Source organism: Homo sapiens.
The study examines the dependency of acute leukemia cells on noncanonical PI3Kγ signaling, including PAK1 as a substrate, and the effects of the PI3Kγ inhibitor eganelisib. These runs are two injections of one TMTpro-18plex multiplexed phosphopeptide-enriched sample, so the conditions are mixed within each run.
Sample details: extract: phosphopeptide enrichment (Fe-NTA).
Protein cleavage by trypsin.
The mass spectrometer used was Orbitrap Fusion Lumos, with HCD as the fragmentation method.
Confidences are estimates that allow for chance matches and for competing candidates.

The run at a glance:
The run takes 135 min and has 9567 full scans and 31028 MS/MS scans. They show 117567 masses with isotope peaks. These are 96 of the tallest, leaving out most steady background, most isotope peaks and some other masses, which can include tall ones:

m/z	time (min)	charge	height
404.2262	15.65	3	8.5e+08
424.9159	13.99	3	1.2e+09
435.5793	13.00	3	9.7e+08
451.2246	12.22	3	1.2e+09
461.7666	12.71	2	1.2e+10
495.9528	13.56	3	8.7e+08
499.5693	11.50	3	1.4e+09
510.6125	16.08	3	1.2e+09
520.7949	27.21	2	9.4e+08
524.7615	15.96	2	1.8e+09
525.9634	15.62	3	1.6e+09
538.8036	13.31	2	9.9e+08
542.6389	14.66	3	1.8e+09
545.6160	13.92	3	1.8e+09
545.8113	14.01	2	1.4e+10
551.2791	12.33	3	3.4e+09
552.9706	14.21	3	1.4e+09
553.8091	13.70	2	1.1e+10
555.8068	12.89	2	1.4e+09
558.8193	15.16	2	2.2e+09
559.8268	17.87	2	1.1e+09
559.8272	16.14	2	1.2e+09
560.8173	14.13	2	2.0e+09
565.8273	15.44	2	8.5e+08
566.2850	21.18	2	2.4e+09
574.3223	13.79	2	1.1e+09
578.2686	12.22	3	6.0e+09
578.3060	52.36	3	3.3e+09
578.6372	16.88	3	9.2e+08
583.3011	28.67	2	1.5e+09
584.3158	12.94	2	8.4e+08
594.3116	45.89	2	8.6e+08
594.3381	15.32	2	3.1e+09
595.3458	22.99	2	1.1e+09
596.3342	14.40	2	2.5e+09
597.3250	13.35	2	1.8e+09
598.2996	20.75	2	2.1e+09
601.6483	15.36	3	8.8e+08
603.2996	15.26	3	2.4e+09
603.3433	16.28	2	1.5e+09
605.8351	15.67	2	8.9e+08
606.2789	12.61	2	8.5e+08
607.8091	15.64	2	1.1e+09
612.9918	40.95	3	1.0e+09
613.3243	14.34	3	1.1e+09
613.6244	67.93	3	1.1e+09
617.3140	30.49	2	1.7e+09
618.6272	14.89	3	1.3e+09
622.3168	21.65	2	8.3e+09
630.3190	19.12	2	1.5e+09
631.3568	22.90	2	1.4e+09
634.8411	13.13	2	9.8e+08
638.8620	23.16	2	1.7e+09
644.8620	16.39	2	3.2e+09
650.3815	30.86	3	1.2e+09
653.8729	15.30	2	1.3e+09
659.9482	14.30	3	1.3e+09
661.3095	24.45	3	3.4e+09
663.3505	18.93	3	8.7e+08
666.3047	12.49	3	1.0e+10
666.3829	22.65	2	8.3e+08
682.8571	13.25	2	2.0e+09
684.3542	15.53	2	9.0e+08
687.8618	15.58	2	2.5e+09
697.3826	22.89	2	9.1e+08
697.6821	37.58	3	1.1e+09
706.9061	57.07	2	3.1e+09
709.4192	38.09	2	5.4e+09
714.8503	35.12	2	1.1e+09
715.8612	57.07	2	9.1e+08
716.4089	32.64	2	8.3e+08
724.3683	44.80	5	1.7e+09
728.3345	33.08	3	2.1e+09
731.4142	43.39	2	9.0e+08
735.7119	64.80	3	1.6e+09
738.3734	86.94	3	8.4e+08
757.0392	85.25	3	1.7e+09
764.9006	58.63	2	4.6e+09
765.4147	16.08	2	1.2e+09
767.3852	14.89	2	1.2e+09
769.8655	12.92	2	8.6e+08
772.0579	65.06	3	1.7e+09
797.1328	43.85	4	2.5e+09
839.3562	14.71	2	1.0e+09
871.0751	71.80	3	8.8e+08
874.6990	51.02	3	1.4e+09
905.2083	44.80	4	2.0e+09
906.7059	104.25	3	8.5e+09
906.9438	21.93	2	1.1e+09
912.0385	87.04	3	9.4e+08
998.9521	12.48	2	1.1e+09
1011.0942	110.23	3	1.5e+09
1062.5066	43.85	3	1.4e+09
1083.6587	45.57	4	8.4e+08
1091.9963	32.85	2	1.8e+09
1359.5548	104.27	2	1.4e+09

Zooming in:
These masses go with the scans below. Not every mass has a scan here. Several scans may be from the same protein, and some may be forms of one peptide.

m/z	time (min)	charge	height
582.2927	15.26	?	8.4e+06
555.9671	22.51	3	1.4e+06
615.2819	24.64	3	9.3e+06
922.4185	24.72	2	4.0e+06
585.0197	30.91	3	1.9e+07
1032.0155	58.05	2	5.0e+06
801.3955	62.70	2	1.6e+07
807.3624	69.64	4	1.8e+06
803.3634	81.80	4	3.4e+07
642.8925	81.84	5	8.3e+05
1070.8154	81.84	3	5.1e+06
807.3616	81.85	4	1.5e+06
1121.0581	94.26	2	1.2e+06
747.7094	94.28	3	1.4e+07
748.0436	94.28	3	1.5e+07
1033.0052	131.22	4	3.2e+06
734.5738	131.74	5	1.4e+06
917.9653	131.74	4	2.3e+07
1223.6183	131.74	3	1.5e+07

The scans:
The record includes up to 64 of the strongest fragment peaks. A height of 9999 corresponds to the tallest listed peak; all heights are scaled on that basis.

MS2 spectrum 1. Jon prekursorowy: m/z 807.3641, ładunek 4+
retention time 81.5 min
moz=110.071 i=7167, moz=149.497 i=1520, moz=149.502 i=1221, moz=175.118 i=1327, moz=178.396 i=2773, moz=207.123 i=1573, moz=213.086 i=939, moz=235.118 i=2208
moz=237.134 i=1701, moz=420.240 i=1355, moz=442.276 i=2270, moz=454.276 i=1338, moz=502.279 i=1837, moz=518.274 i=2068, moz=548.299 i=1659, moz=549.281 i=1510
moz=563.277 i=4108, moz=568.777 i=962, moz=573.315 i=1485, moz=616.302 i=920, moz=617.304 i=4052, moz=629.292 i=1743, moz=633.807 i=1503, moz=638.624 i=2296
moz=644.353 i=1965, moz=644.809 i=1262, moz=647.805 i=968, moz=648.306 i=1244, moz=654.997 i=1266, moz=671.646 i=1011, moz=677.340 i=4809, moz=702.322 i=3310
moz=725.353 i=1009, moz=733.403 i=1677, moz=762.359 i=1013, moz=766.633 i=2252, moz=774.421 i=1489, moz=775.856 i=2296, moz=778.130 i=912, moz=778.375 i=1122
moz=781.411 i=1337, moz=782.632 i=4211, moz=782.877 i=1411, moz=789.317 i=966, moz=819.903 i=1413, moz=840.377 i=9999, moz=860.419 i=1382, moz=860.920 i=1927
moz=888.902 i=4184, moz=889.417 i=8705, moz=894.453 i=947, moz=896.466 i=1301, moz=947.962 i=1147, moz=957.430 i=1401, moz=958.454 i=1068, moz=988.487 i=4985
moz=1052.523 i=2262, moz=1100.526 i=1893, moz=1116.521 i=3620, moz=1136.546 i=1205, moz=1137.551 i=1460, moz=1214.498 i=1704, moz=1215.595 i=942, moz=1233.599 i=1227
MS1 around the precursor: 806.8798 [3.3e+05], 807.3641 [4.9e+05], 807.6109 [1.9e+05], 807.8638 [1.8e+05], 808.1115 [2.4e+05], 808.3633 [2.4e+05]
Suggested sequence: [TMTpro]-DQEPDVHYDFEPHVSANAWS[Phospho]PVM[Oxidation]R, probability 0.98
From: Rho GTPase-activating protein 45 (ARHGAP45, Q92619)
Fragment assignments: b11++ 840.377, b5 889.417, imm. H 110.071, b6 988.487, b3 677.340, b12++ 888.902, b7++ 563.277, y10-H3PO4 1116.521, b9++ 702.322, b13+++ 638.624, b10++ 775.856, internal PH 235.118, y4 518.274, y10 1214.498, internal VH 237.134, b2 548.299, internal PH-CO 207.123, b13++ 957.430, b1 420.240, y4-CH4SO 454.276, y1 175.118, b8++ 644.809, y8-H3PO4 958.454, b14+++ 671.646, y13-H3PO4++ 725.353, y11-H3PO4 1215.595, internal PD 213.086

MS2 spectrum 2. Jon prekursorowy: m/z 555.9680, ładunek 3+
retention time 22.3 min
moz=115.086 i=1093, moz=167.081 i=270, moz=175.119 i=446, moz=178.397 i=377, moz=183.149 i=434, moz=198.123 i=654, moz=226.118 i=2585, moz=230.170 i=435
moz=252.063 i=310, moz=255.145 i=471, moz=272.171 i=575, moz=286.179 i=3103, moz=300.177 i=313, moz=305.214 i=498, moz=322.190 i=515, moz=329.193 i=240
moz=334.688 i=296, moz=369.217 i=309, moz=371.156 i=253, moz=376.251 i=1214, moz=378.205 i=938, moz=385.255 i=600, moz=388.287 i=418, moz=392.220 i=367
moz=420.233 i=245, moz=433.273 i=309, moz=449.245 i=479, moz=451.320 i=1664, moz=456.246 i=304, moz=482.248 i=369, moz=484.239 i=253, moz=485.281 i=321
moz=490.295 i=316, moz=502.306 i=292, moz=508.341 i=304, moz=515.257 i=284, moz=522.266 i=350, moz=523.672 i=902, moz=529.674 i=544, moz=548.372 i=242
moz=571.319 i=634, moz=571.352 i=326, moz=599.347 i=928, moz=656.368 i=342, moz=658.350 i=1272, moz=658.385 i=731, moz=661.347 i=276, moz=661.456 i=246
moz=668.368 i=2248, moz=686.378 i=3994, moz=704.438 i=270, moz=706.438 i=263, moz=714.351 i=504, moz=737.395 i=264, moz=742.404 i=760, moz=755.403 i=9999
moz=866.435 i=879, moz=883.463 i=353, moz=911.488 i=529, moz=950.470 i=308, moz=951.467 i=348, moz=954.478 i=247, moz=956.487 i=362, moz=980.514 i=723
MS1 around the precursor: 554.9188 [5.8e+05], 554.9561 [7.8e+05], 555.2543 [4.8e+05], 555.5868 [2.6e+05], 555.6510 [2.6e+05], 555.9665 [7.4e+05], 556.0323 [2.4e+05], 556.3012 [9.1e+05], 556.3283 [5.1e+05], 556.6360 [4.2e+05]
Suggested sequence: [TMTpro]-AGS[Dehydrated]PSPQPSGELPR, probability 0.75 / [TMTpro]-AGSPS[Dehydrated]PQPSGELPR, probability 0.10
Localization is not certain.
From: Rho GTPase-activating protein 45 (ARHGAP45, Q92619)
Fragment assignments, assuming the first: y7 755.403, b5 686.378, internal PQ 226.118, b5-H2O 668.368, y6 658.350, b1 376.251, y7++ 378.205, b4 599.347, y8-NH3 866.435, a5 658.385, y9 980.514, internal PQ-CO 198.123, y5 571.319, y3 385.255, y2 272.171, b7 911.488, whole tag 305.214, y2-NH3 255.145, y1 175.119, y9-NH3++ 482.248, y8 883.463, a4 571.352, b2 433.273, internal S[Dehydrated]P 167.081, y7-H2O 737.395, internal PSGE 371.156, internal PSGEL 484.239

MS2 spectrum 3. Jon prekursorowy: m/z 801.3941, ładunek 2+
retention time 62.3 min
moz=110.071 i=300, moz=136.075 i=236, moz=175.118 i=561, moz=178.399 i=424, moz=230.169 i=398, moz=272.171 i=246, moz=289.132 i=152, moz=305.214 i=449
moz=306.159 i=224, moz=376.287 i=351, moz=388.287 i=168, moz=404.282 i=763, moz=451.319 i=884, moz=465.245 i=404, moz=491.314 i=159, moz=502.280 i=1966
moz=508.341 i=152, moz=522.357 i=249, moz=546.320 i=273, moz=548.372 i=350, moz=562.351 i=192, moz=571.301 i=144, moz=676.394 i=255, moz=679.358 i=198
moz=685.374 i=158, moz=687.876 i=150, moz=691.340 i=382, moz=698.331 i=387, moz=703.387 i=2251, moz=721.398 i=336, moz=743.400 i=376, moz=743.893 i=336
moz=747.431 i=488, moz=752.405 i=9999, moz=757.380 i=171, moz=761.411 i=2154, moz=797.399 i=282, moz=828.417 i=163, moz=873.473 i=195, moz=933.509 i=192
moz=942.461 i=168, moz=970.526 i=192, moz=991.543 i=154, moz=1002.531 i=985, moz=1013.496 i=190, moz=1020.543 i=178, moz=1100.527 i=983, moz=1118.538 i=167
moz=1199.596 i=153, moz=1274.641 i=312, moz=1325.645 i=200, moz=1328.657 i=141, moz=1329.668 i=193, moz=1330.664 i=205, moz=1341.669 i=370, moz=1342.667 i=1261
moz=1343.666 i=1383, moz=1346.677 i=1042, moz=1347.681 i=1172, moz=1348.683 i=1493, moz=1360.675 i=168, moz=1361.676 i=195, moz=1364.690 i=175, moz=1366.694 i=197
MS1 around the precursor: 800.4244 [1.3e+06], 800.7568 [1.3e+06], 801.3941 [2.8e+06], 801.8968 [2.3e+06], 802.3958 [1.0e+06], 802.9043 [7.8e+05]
Suggested sequence: [TMTpro]-VSANAWS[Phospho]PVMR, probability 0.99
From: Rho GTPase-activating protein 45 (ARHGAP45, Q92619)
Fragment assignments: precursor-H3PO4++ 752.405, y4 502.280, b7-H3PO4 1002.531, b1 404.282, y1 175.118, b5 747.431, whole tag 305.214, a1 376.287, b4 676.394, y2 306.159, b6 933.509, b3 562.351, y9-H3PO4 1013.496, y6-H3PO4 757.380, y8-H3PO4 942.461, y7-H3PO4 828.417, b2 491.314, y2-NH3 289.132, y5-H3PO4 571.301

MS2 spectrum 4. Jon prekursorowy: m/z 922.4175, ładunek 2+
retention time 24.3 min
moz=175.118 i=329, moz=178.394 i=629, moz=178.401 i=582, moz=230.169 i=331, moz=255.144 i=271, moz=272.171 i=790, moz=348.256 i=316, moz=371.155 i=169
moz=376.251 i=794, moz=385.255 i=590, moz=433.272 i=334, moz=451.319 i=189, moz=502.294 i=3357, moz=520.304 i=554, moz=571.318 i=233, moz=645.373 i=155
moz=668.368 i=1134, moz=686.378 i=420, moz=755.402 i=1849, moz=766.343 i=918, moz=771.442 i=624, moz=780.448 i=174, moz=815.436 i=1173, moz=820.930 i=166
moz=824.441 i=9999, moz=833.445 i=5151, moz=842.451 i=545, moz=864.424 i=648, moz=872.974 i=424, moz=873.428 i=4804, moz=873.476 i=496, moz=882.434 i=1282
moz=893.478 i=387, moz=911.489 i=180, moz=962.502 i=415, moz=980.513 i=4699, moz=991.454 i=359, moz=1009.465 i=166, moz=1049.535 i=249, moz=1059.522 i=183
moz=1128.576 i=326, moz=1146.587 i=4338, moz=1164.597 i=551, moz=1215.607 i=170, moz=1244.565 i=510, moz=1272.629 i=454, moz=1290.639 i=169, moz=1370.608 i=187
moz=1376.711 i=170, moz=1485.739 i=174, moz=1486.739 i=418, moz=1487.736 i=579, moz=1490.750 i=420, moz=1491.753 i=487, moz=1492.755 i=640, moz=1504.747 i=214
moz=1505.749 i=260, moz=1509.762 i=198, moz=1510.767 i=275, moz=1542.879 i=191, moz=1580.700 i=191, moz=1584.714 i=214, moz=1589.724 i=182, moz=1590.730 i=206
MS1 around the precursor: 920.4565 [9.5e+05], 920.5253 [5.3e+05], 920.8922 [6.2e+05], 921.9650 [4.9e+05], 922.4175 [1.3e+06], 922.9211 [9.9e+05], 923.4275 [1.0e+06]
Suggested sequence: [TMTpro]-AGS[Phospho]PS[Phospho]PQPSGELPR, probability 0.95
From: Rho GTPase-activating protein 45 (ARHGAP45, Q92619)
Fragment assignments: precursor-H3PO4++ 873.428, y9 980.513, y11-H3PO4 1146.587, b3-H3PO4 502.294, y7 755.402, b5-H3PO4 766.343, b1 376.251, y2 272.171, y3 385.255, y11 1244.565, y9-H2O 962.502, b7-H3PO4 991.454, b2 433.272, y1 175.118, a1 348.256, y2-NH3 255.144, y10-H3PO4 1049.535, y5 571.318, y13-H3PO4 1370.608, internal PSGE 371.155

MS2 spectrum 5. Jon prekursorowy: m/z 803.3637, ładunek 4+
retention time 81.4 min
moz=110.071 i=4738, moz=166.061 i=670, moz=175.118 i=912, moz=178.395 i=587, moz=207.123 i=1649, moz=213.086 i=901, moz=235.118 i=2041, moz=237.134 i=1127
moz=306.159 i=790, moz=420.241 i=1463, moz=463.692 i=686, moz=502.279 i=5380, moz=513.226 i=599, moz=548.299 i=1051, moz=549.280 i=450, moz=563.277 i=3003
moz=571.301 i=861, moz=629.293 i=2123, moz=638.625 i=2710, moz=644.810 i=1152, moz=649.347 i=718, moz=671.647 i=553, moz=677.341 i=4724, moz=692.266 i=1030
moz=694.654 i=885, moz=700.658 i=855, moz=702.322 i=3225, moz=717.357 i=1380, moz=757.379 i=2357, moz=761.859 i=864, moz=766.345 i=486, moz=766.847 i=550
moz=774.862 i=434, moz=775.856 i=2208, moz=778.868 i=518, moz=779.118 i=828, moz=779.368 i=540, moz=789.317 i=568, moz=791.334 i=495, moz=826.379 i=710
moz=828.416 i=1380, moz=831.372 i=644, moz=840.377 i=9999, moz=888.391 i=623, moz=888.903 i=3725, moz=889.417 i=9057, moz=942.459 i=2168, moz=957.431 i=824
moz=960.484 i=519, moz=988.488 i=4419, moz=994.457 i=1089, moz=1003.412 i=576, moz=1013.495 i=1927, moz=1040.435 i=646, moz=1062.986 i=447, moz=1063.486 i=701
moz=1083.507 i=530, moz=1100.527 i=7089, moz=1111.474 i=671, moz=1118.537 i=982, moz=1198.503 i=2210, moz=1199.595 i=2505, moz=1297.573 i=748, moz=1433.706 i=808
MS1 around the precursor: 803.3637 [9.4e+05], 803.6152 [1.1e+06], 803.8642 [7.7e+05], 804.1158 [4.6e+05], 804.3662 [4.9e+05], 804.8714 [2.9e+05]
Relative to scan 1, the neutral mass is about 16.00 Da lighter. Recurring here: that scan's b9++, b10++, b11++, b12++, b13++, b13+++, b14+++ and y1. Moved by the same mass: that scan's y4 to 502.279, y10 to 1198.503.
Suggested sequence: [TMTpro]-DQEPDVHYDFEPHVSANAWS[Phospho]PVMR, probability 0.99
From: Rho GTPase-activating protein 45 (ARHGAP45, Q92619)
Fragment assignments: b11++ 840.377, b5 889.417, y10-H3PO4 1100.527, y4 502.279, imm. H 110.071, b3 677.341, b6 988.488, b12++ 888.903, b9++ 702.322, b7++ 563.277, b13+++ 638.625, y11-H3PO4 1199.595, y10 1198.503, b10++ 775.856, y8-H3PO4 942.459, internal PH 235.118, y9-H3PO4 1013.495, internal PH-CO 207.123, b1 420.241, y13-H3PO4++ 717.357, y7-H3PO4 828.416, b8++ 644.810, internal VH 237.134, y17-H3PO4++ 994.457, b2 548.299, y1 175.118, internal PD 213.086, y5-H3PO4 571.301, b15+++ 700.658, precursor-H3PO4++++ iso1 779.118, b13++ 957.431, y13-H3PO4 1433.706, y2 306.159, y11 1297.573, a3 649.347, y18-H3PO4++ iso1 1063.486, y9 1111.474, y8 1040.435, b11-H2O++ 831.372, y22+++ 888.391, b14+++ 671.647, b10-H2O++ 766.847, precursor-H3PO4++++ iso2 779.368, precursor-H3PO4++++ 778.868, y13++ 766.345, y18-H3PO4++ 1062.986

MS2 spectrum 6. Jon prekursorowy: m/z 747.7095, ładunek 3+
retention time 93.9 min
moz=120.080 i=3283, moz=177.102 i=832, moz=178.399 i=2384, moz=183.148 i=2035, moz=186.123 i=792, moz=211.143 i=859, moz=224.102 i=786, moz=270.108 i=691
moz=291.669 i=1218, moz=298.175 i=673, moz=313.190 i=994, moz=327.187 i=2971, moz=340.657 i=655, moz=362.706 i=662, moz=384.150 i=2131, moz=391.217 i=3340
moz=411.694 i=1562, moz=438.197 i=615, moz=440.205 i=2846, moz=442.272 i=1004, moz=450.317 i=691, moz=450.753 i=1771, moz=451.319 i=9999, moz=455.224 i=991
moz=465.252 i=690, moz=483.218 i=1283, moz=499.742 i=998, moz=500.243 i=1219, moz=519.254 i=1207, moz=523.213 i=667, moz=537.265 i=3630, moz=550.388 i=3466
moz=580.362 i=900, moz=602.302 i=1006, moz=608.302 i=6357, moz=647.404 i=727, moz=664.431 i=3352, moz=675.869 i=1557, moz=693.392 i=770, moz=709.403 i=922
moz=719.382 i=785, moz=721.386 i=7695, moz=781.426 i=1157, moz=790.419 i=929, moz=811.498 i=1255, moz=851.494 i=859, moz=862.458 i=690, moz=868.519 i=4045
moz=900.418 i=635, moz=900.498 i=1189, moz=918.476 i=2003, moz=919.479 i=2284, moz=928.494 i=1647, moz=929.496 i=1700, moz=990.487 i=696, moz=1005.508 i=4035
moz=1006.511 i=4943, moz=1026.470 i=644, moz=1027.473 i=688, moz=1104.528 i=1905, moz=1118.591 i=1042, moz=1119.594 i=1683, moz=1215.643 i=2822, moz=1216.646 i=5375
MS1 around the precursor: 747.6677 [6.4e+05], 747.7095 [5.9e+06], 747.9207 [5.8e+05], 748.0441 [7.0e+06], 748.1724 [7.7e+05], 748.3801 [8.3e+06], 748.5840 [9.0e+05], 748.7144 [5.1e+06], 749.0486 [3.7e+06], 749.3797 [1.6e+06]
Suggested sequence: [TMTpro]-HAS[Phospho]AAGFPLSGAASWTLGR, probability 0.99
From: Rho GTPase-activating protein 45 (ARHGAP45, Q92619)
Fragment assignments: y10 iso1 1006.511, y10 1005.508, b6-H3PO4++ 391.217, imm. F 120.080, b4-H3PO4++ 327.187, b6++ 440.205, y12 1215.643, y9 iso1 919.479, y9 918.476, b7-H3PO4 iso1 929.496, b7-H3PO4 928.494, b5++ 411.694, b3-H3PO4++ 291.669, b6-H3PO4 781.426, y11 1118.591, b1 442.272, y7 790.419, y6 719.382, b7 iso1 1027.473, internal PLS 298.175, b5-H3PO4++ 362.706, b3++ 340.657, b7 1026.470, y18++ 900.418

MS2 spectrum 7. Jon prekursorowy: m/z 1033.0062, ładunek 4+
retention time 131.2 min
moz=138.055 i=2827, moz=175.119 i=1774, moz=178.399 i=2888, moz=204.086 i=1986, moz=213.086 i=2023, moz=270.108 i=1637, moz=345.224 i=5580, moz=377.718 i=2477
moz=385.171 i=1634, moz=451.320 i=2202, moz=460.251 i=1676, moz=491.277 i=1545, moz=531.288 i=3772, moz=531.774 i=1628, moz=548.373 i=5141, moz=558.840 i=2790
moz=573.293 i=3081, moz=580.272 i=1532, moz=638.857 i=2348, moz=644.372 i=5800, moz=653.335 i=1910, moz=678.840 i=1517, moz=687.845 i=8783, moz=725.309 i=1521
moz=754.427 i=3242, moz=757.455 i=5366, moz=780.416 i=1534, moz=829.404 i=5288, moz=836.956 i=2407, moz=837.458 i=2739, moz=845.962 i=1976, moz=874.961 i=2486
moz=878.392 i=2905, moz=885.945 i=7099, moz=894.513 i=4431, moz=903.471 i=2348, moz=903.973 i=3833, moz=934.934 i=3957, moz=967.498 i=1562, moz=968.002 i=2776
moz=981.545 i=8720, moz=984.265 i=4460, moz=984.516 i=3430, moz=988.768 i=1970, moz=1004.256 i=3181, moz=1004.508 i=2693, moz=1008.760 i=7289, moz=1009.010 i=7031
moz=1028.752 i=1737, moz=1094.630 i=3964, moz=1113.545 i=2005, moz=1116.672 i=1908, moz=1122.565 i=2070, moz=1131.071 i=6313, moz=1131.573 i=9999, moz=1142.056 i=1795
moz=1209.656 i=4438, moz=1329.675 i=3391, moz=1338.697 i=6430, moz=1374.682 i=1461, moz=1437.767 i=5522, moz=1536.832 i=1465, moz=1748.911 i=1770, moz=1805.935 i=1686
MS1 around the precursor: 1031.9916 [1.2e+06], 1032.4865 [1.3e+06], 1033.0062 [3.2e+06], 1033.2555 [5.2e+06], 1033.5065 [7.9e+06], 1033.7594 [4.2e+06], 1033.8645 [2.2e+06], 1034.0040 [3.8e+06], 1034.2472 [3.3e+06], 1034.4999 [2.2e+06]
Suggested sequence: [TMTpro]-S[Phospho]HRSPLTAAS[Phospho]PGELPTEGAGPDVVEDISHLLADVAR, probability 0.60 / [TMTpro]-SHRS[Phospho]PLTAAS[Phospho]PGELPTEGAGPDVVEDISHLLADVAR, probability 0.25 / [TMTpro]-S[Phospho]HRSPLT[Phospho]AASPGELPTEGAGPDVVEDISHLLADVAR, probability 0.05
Localization is not certain.
From: Rho GTPase-activating protein 45 (ARHGAP45, Q92619)
Fragment assignments, assuming the first: y22++ iso1 1131.573, b10-H3PO4++ 687.845, y9 981.545, b14-H3PO4++ 885.945, y12 1338.697, y22++ 1131.071, y6 644.372, y3 345.224, y13 1437.767, y7 757.455, b13-H3PO4++ 829.404, y11 1209.656, y8 894.513, y10 1094.630, b14++ 934.934, y17++ iso1 903.973, y5 531.288, b4-H3PO4 754.427, b7-H2O++ 573.293, b13++ 878.392, y19++ iso1 968.002, y16++ 874.961, b4-H3PO4++ 377.718, y17++ 903.471, y22-NH3++ 1122.565, internal PD 213.086, b19-H3PO4++ 1113.545, b9++ 653.335, b20-H3PO4++ 1142.056, y1 175.119, y16 1748.911, precursor-NH3++++ 1028.752, y17 1805.935, y4 460.251, internal GPD 270.108, internal PTEG 385.171, b6++ 531.774, y19++ 967.498, y9++ 491.277, y14 1536.832, b10-H3PO4 1374.682

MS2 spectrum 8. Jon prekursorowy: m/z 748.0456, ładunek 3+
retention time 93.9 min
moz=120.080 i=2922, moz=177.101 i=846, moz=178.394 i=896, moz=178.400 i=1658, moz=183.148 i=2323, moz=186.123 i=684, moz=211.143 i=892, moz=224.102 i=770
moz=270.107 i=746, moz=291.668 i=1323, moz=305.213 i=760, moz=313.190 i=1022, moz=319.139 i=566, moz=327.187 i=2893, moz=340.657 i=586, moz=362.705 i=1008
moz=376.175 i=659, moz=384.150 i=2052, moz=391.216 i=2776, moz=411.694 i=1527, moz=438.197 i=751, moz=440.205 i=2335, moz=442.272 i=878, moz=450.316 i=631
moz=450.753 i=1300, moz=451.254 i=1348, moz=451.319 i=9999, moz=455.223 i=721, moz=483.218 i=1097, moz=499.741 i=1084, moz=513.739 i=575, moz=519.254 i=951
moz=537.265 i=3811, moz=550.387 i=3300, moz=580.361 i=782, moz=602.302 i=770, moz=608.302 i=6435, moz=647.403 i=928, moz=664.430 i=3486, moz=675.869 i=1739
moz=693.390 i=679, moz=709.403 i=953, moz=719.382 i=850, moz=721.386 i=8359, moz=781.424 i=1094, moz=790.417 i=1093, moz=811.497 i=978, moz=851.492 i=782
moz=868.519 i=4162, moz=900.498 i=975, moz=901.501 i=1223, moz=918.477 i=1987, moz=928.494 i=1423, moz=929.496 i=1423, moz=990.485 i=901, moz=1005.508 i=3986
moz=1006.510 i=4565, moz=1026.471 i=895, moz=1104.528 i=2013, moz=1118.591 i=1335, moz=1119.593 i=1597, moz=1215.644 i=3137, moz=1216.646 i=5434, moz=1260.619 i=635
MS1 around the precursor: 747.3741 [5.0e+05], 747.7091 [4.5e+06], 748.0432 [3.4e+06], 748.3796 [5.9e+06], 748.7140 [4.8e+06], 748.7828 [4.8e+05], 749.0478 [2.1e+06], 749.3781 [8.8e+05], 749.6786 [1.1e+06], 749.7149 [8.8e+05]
Suggested sequence: [TMTpro]-HAS[Phospho]AAGFPLSGAASWTLGR with an M+1 precursor, probability 0.99
From: Rho GTPase-activating protein 45 (ARHGAP45, Q92619)
Fragment assignments: y12 iso1 1216.646, y10 iso1 1006.510, y10 1005.508, y12 1215.644, imm. F 120.080, b4-H3PO4++ 327.187, b6-H3PO4++ 391.216, b6++ 440.205, y9 918.477, y11 iso1 1119.593, b5++ 411.694, b7-H3PO4 928.494, b7-H3PO4 iso1 929.496, y11 1118.591, b3-H3PO4++ 291.668, y7 790.417, b5-H3PO4++ 362.705, b7 1026.471, b1 442.272, y6 719.382, whole tag 305.213, b4++ 376.175, b3++ 340.657, b7++ 513.739

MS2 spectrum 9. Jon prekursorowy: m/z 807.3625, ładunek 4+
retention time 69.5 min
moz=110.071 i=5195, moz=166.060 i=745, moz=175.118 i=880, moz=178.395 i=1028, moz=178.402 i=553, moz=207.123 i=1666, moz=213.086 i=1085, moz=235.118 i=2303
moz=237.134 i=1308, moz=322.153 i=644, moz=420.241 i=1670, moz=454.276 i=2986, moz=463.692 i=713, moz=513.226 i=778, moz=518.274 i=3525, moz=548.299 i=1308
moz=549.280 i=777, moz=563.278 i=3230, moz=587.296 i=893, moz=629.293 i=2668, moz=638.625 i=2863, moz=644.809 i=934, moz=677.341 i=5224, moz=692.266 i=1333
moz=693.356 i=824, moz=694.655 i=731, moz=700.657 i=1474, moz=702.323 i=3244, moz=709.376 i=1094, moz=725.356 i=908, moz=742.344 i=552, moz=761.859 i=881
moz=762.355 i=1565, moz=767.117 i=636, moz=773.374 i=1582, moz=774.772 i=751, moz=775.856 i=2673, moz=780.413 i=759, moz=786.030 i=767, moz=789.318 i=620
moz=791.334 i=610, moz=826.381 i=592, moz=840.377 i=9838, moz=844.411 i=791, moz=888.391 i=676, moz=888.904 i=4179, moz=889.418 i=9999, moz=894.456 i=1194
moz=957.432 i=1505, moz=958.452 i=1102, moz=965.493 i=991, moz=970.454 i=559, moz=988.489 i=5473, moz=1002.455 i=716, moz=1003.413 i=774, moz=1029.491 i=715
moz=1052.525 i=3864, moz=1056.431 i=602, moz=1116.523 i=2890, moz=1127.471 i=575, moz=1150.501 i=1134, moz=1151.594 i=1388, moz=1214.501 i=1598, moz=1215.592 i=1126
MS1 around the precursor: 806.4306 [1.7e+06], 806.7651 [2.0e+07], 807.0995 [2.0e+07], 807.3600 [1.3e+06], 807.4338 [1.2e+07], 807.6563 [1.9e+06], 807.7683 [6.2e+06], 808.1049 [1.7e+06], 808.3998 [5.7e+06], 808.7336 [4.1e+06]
The same precursor as scan 1, but 12 min earlier. The peaks in common include that scan's b10++, b11++, b12++, b13++, b13+++, y1, y4 and y10.
Suggested sequence: [TMTpro]-DQEPDVHYDFEPHVSANAWS[Phospho]PVM[Oxidation]R, probability 0.99
From: Rho GTPase-activating protein 45 (ARHGAP45, Q92619)
Fragment assignments: b5 889.418, b11++ 840.377, b6 988.489, b3 677.341, imm. H 110.071, b12++ 888.904, y4 518.274, b9++ 702.323, b7++ 563.278, y4-CH4SO 454.276, y10-H3PO4 1116.523, b13+++ 638.625, b10++ 775.856, internal PH 235.118, b1 420.241, internal PH-CO 207.123, y10 1214.501, y6-H3PO4 773.374, b17+++ 762.355, b13++ 957.432, b15+++ 700.657, internal VH 237.134, b2 548.299, y10-CH4SO 1150.501, y11-H3PO4 1215.592, y8-H3PO4 958.452, internal PD 213.086, b8++ 644.809, y13-H3PO4++ 725.356, y5-H3PO4 587.296, y1 175.118, y7-H3PO4 844.411, b18+++ 786.030, y17-H3PO4++ 1002.455, y9-H3PO4 1029.491, y2 322.153, y8 1056.431, y9 1127.471

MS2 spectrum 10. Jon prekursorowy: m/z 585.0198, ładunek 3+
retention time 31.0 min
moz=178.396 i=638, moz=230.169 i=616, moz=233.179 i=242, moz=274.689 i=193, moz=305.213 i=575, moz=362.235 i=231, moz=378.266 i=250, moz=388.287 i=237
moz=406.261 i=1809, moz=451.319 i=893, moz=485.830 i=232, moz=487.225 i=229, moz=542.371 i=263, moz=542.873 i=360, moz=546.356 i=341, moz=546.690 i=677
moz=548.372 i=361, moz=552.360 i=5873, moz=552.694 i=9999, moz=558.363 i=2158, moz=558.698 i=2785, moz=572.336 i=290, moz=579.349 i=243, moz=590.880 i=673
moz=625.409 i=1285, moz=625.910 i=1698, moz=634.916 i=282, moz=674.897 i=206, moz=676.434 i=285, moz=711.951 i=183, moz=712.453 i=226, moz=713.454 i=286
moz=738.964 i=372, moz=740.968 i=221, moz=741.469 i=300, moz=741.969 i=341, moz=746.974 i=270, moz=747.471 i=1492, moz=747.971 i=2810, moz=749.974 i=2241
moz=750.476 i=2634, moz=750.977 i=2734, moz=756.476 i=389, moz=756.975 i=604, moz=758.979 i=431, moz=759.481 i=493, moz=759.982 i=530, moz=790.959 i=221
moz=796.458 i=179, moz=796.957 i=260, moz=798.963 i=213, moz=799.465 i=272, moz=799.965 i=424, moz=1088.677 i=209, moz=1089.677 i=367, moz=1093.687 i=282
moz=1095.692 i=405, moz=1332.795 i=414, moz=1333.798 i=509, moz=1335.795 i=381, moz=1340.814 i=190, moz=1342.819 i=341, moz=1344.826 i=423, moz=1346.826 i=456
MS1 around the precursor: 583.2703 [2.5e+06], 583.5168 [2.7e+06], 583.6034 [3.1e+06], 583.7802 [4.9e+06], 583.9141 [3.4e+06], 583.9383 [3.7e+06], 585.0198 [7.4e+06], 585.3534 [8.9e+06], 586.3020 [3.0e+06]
Suggested sequence: [TMTpro]-TPS[Phospho]ISK[TMTpro]K[TMTpro], probability 0.95
From: Rho GTPase-activating protein 45 (ARHGAP45, Q92619)
Fragment assignments: precursor-H3PO4+++ iso1 552.694, precursor-H3PO4+++ 552.360, b1 406.261, y6-H3PO4++ iso1 625.910, y6-H3PO4++ 625.409, y1 451.319, whole tag 305.213, b3-H3PO4 572.336, y4++ 542.371, a1 378.266, precursor-NH3+++ 579.349, y3++ 485.830

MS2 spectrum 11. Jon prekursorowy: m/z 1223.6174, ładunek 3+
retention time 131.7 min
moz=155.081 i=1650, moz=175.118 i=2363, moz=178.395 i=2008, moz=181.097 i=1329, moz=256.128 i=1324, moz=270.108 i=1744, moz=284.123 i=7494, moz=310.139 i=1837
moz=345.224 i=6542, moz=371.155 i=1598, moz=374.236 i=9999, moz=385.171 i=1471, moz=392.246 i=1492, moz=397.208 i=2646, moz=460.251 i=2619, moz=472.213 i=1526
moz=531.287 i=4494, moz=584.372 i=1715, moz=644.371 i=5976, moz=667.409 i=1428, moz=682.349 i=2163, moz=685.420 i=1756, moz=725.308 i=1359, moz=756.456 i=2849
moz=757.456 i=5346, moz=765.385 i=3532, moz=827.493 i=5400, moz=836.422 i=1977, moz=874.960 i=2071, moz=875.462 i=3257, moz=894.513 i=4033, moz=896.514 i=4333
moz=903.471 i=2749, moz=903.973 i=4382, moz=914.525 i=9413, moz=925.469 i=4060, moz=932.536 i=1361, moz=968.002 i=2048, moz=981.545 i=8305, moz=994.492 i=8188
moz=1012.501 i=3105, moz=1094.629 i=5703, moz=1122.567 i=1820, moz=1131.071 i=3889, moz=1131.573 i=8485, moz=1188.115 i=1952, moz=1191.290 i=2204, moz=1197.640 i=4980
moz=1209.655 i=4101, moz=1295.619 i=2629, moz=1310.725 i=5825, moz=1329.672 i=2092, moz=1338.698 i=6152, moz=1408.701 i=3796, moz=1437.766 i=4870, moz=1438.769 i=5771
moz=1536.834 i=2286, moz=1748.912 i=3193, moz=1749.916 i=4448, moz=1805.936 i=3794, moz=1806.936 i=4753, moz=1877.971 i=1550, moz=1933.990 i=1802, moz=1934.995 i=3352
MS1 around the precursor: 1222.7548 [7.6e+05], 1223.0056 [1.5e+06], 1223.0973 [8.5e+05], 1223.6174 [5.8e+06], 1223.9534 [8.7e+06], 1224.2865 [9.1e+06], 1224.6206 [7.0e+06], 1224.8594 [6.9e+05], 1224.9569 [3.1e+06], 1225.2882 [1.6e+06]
Suggested sequence: [TMTpro]-S[Phospho]PLTAASPGELPTEGAGPDVVEDISHLLADVAR, probability 0.99
From: Rho GTPase-activating protein 45 (ARHGAP45, Q92619)
Fragment assignments: b7-H3PO4 914.525, y22++ iso1 1131.573, y9 981.545, b7-H2O 994.492, internal PGE 284.123, y3 345.224, y12 1338.698, y6 644.371, b11-H3PO4 1310.725, y13 iso1 1438.769, y10 1094.629, b6-H3PO4 827.493, y7 757.456, b10-H3PO4 1197.640, y13 1437.766, y17 iso1 1806.936, y5 531.287, y16 iso1 1749.916, y17++ iso1 903.973, y11 1209.655, b6 925.469, y8 894.513, y22++ 1131.071, b11 1408.701, y17 1805.936, b4-H2O 765.385, y19 iso1 1934.995, y16++ iso1 875.462, y16 1748.912, b7 1012.501, b5-H3PO4 756.456, y17++ 903.471, internal PGEL 397.208, b10 1295.619, y4 460.251, y1 175.118, y14 1536.834, b3 682.349, y16++ 874.960, b5-H2O 836.422, y22-NH3++ 1122.567, y19 1933.990, b4-H3PO4 685.420, internal GPD 270.108, b3-H3PO4 584.372, internal PG 155.081, internal SPGE 371.155, b1 472.213, internal PTEG 385.171, internal ASP 256.128

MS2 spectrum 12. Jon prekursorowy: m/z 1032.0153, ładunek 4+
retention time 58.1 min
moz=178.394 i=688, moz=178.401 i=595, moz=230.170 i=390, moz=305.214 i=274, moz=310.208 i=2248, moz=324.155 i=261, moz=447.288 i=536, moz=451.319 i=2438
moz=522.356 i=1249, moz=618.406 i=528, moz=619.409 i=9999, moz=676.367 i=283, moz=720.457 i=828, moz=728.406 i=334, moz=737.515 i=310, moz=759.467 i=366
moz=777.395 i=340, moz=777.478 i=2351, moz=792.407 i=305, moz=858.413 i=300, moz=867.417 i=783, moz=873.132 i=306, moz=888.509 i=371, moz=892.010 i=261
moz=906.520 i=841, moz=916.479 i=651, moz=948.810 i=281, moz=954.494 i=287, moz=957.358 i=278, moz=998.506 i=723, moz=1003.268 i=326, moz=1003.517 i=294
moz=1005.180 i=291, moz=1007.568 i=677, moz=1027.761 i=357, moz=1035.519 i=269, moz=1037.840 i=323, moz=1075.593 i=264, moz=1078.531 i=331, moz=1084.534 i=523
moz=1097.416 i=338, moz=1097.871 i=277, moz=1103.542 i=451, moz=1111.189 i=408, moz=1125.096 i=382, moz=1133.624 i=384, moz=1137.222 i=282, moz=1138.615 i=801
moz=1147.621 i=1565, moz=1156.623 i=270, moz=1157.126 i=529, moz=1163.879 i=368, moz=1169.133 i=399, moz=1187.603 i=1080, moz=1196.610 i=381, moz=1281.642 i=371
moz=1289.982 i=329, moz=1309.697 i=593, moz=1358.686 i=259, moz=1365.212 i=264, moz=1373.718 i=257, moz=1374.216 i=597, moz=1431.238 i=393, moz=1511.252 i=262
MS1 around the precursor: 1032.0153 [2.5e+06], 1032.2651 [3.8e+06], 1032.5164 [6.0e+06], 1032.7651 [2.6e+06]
Suggested sequence: [TMTpro]-K[TMTpro]S[Phospho]SFNVSDVARPEAAGSPPEEGGC[Carbamidomethyl]TEGTPAK[TMTpro], probability 0.55 / [TMTpro]-K[TMTpro]SS[Phospho]FNVSDVARPEAAGSPPEEGGC[Carbamidomethyl]TEGTPAK[TMTpro], probability 0.45
Localization is not certain.
From: Rho GTPase-activating protein 45 (ARHGAP45, Q92619)
Fragment assignments, assuming the first: y3 619.409, y1 451.319, y5 777.478, y3++ 310.208, b17-H3PO4++ 1147.621, y2 522.356, b17-H2O++ 1187.603, y6 906.520, y4 720.457, b4 1138.615, y14++ 867.417, y7 1007.568, b21-H3PO4++ iso1 1374.216, b3-H3PO4++ 447.288, b17++ 1196.610, y10 1281.642, y6-H2O 888.509, y5-H2O 759.467, precursor-NH3++++ 1027.761, b8++ 777.395, b8-H3PO4++ 728.406, b1 737.515, y14-H2O++ 858.413, b6++ 676.367, b21+++ 948.810, whole tag 305.214, b15-H3PO4++ 1075.593, internal PPE 324.155, b21-H3PO4++ 1373.718

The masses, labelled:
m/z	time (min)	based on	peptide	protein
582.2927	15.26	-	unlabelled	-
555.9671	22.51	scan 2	[TMTpro]-AGS[Dehydrated]PSPQPSGELPR (site uncertain)	ARHGAP45
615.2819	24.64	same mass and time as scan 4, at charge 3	[TMTpro]-AGS[Phospho]PS[Phospho]PQPSGELPR	ARHGAP45
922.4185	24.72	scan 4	[TMTpro]-AGS[Phospho]PS[Phospho]PQPSGELPR	ARHGAP45
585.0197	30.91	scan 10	[TMTpro]-TPS[Phospho]ISK[TMTpro]K[TMTpro]	ARHGAP45
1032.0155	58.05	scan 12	[TMTpro]-K[TMTpro]S[Phospho]SFNVSDVARPEAAGSPPEEGGC[Carbamidomethyl]TEGTPAK[TMTpro] (site uncertain)	ARHGAP45
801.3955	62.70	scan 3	[TMTpro]-VSANAWS[Phospho]PVMR	ARHGAP45
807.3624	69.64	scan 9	[TMTpro]-DQEPDVHYDFEPHVSANAWS[Phospho]PVM[Oxidation]R	ARHGAP45
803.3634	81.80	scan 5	[TMTpro]-DQEPDVHYDFEPHVSANAWS[Phospho]PVMR	ARHGAP45
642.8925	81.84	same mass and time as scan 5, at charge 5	[TMTpro]-DQEPDVHYDFEPHVSANAWS[Phospho]PVMR	ARHGAP45
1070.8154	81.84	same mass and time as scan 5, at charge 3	[TMTpro]-DQEPDVHYDFEPHVSANAWS[Phospho]PVMR	ARHGAP45
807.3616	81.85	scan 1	[TMTpro]-DQEPDVHYDFEPHVSANAWS[Phospho]PVM[Oxidation]R	ARHGAP45
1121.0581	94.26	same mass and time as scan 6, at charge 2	[TMTpro]-HAS[Phospho]AAGFPLSGAASWTLGR	ARHGAP45
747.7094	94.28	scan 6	[TMTpro]-HAS[Phospho]AAGFPLSGAASWTLGR	ARHGAP45
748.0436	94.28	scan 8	[TMTpro]-HAS[Phospho]AAGFPLSGAASWTLGR with an M+1 precursor	ARHGAP45
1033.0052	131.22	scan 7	[TMTpro]-S[Phospho]HRSPLTAAS[Phospho]PGELPTEGAGPDVVEDISHLLADVAR (site uncertain)	ARHGAP45
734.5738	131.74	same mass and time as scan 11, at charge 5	[TMTpro]-S[Phospho]PLTAASPGELPTEGAGPDVVEDISHLLADVAR	ARHGAP45
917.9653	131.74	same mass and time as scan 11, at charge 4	[TMTpro]-S[Phospho]PLTAASPGELPTEGAGPDVVEDISHLLADVAR	ARHGAP45
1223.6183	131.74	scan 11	[TMTpro]-S[Phospho]PLTAASPGELPTEGAGPDVVEDISHLLADVAR	ARHGAP45

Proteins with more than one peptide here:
- Scans 1, 2, 3, 4, 5, 6, 7, 8, 9, 10, 11 and 12: 8 peptides of Rho GTPase-activating protein 45 (ARHGAP45, Q92619). These scans cover residues 12-18, 21-34, 71-125, 550-573 and 576-606 of its 1136 residues.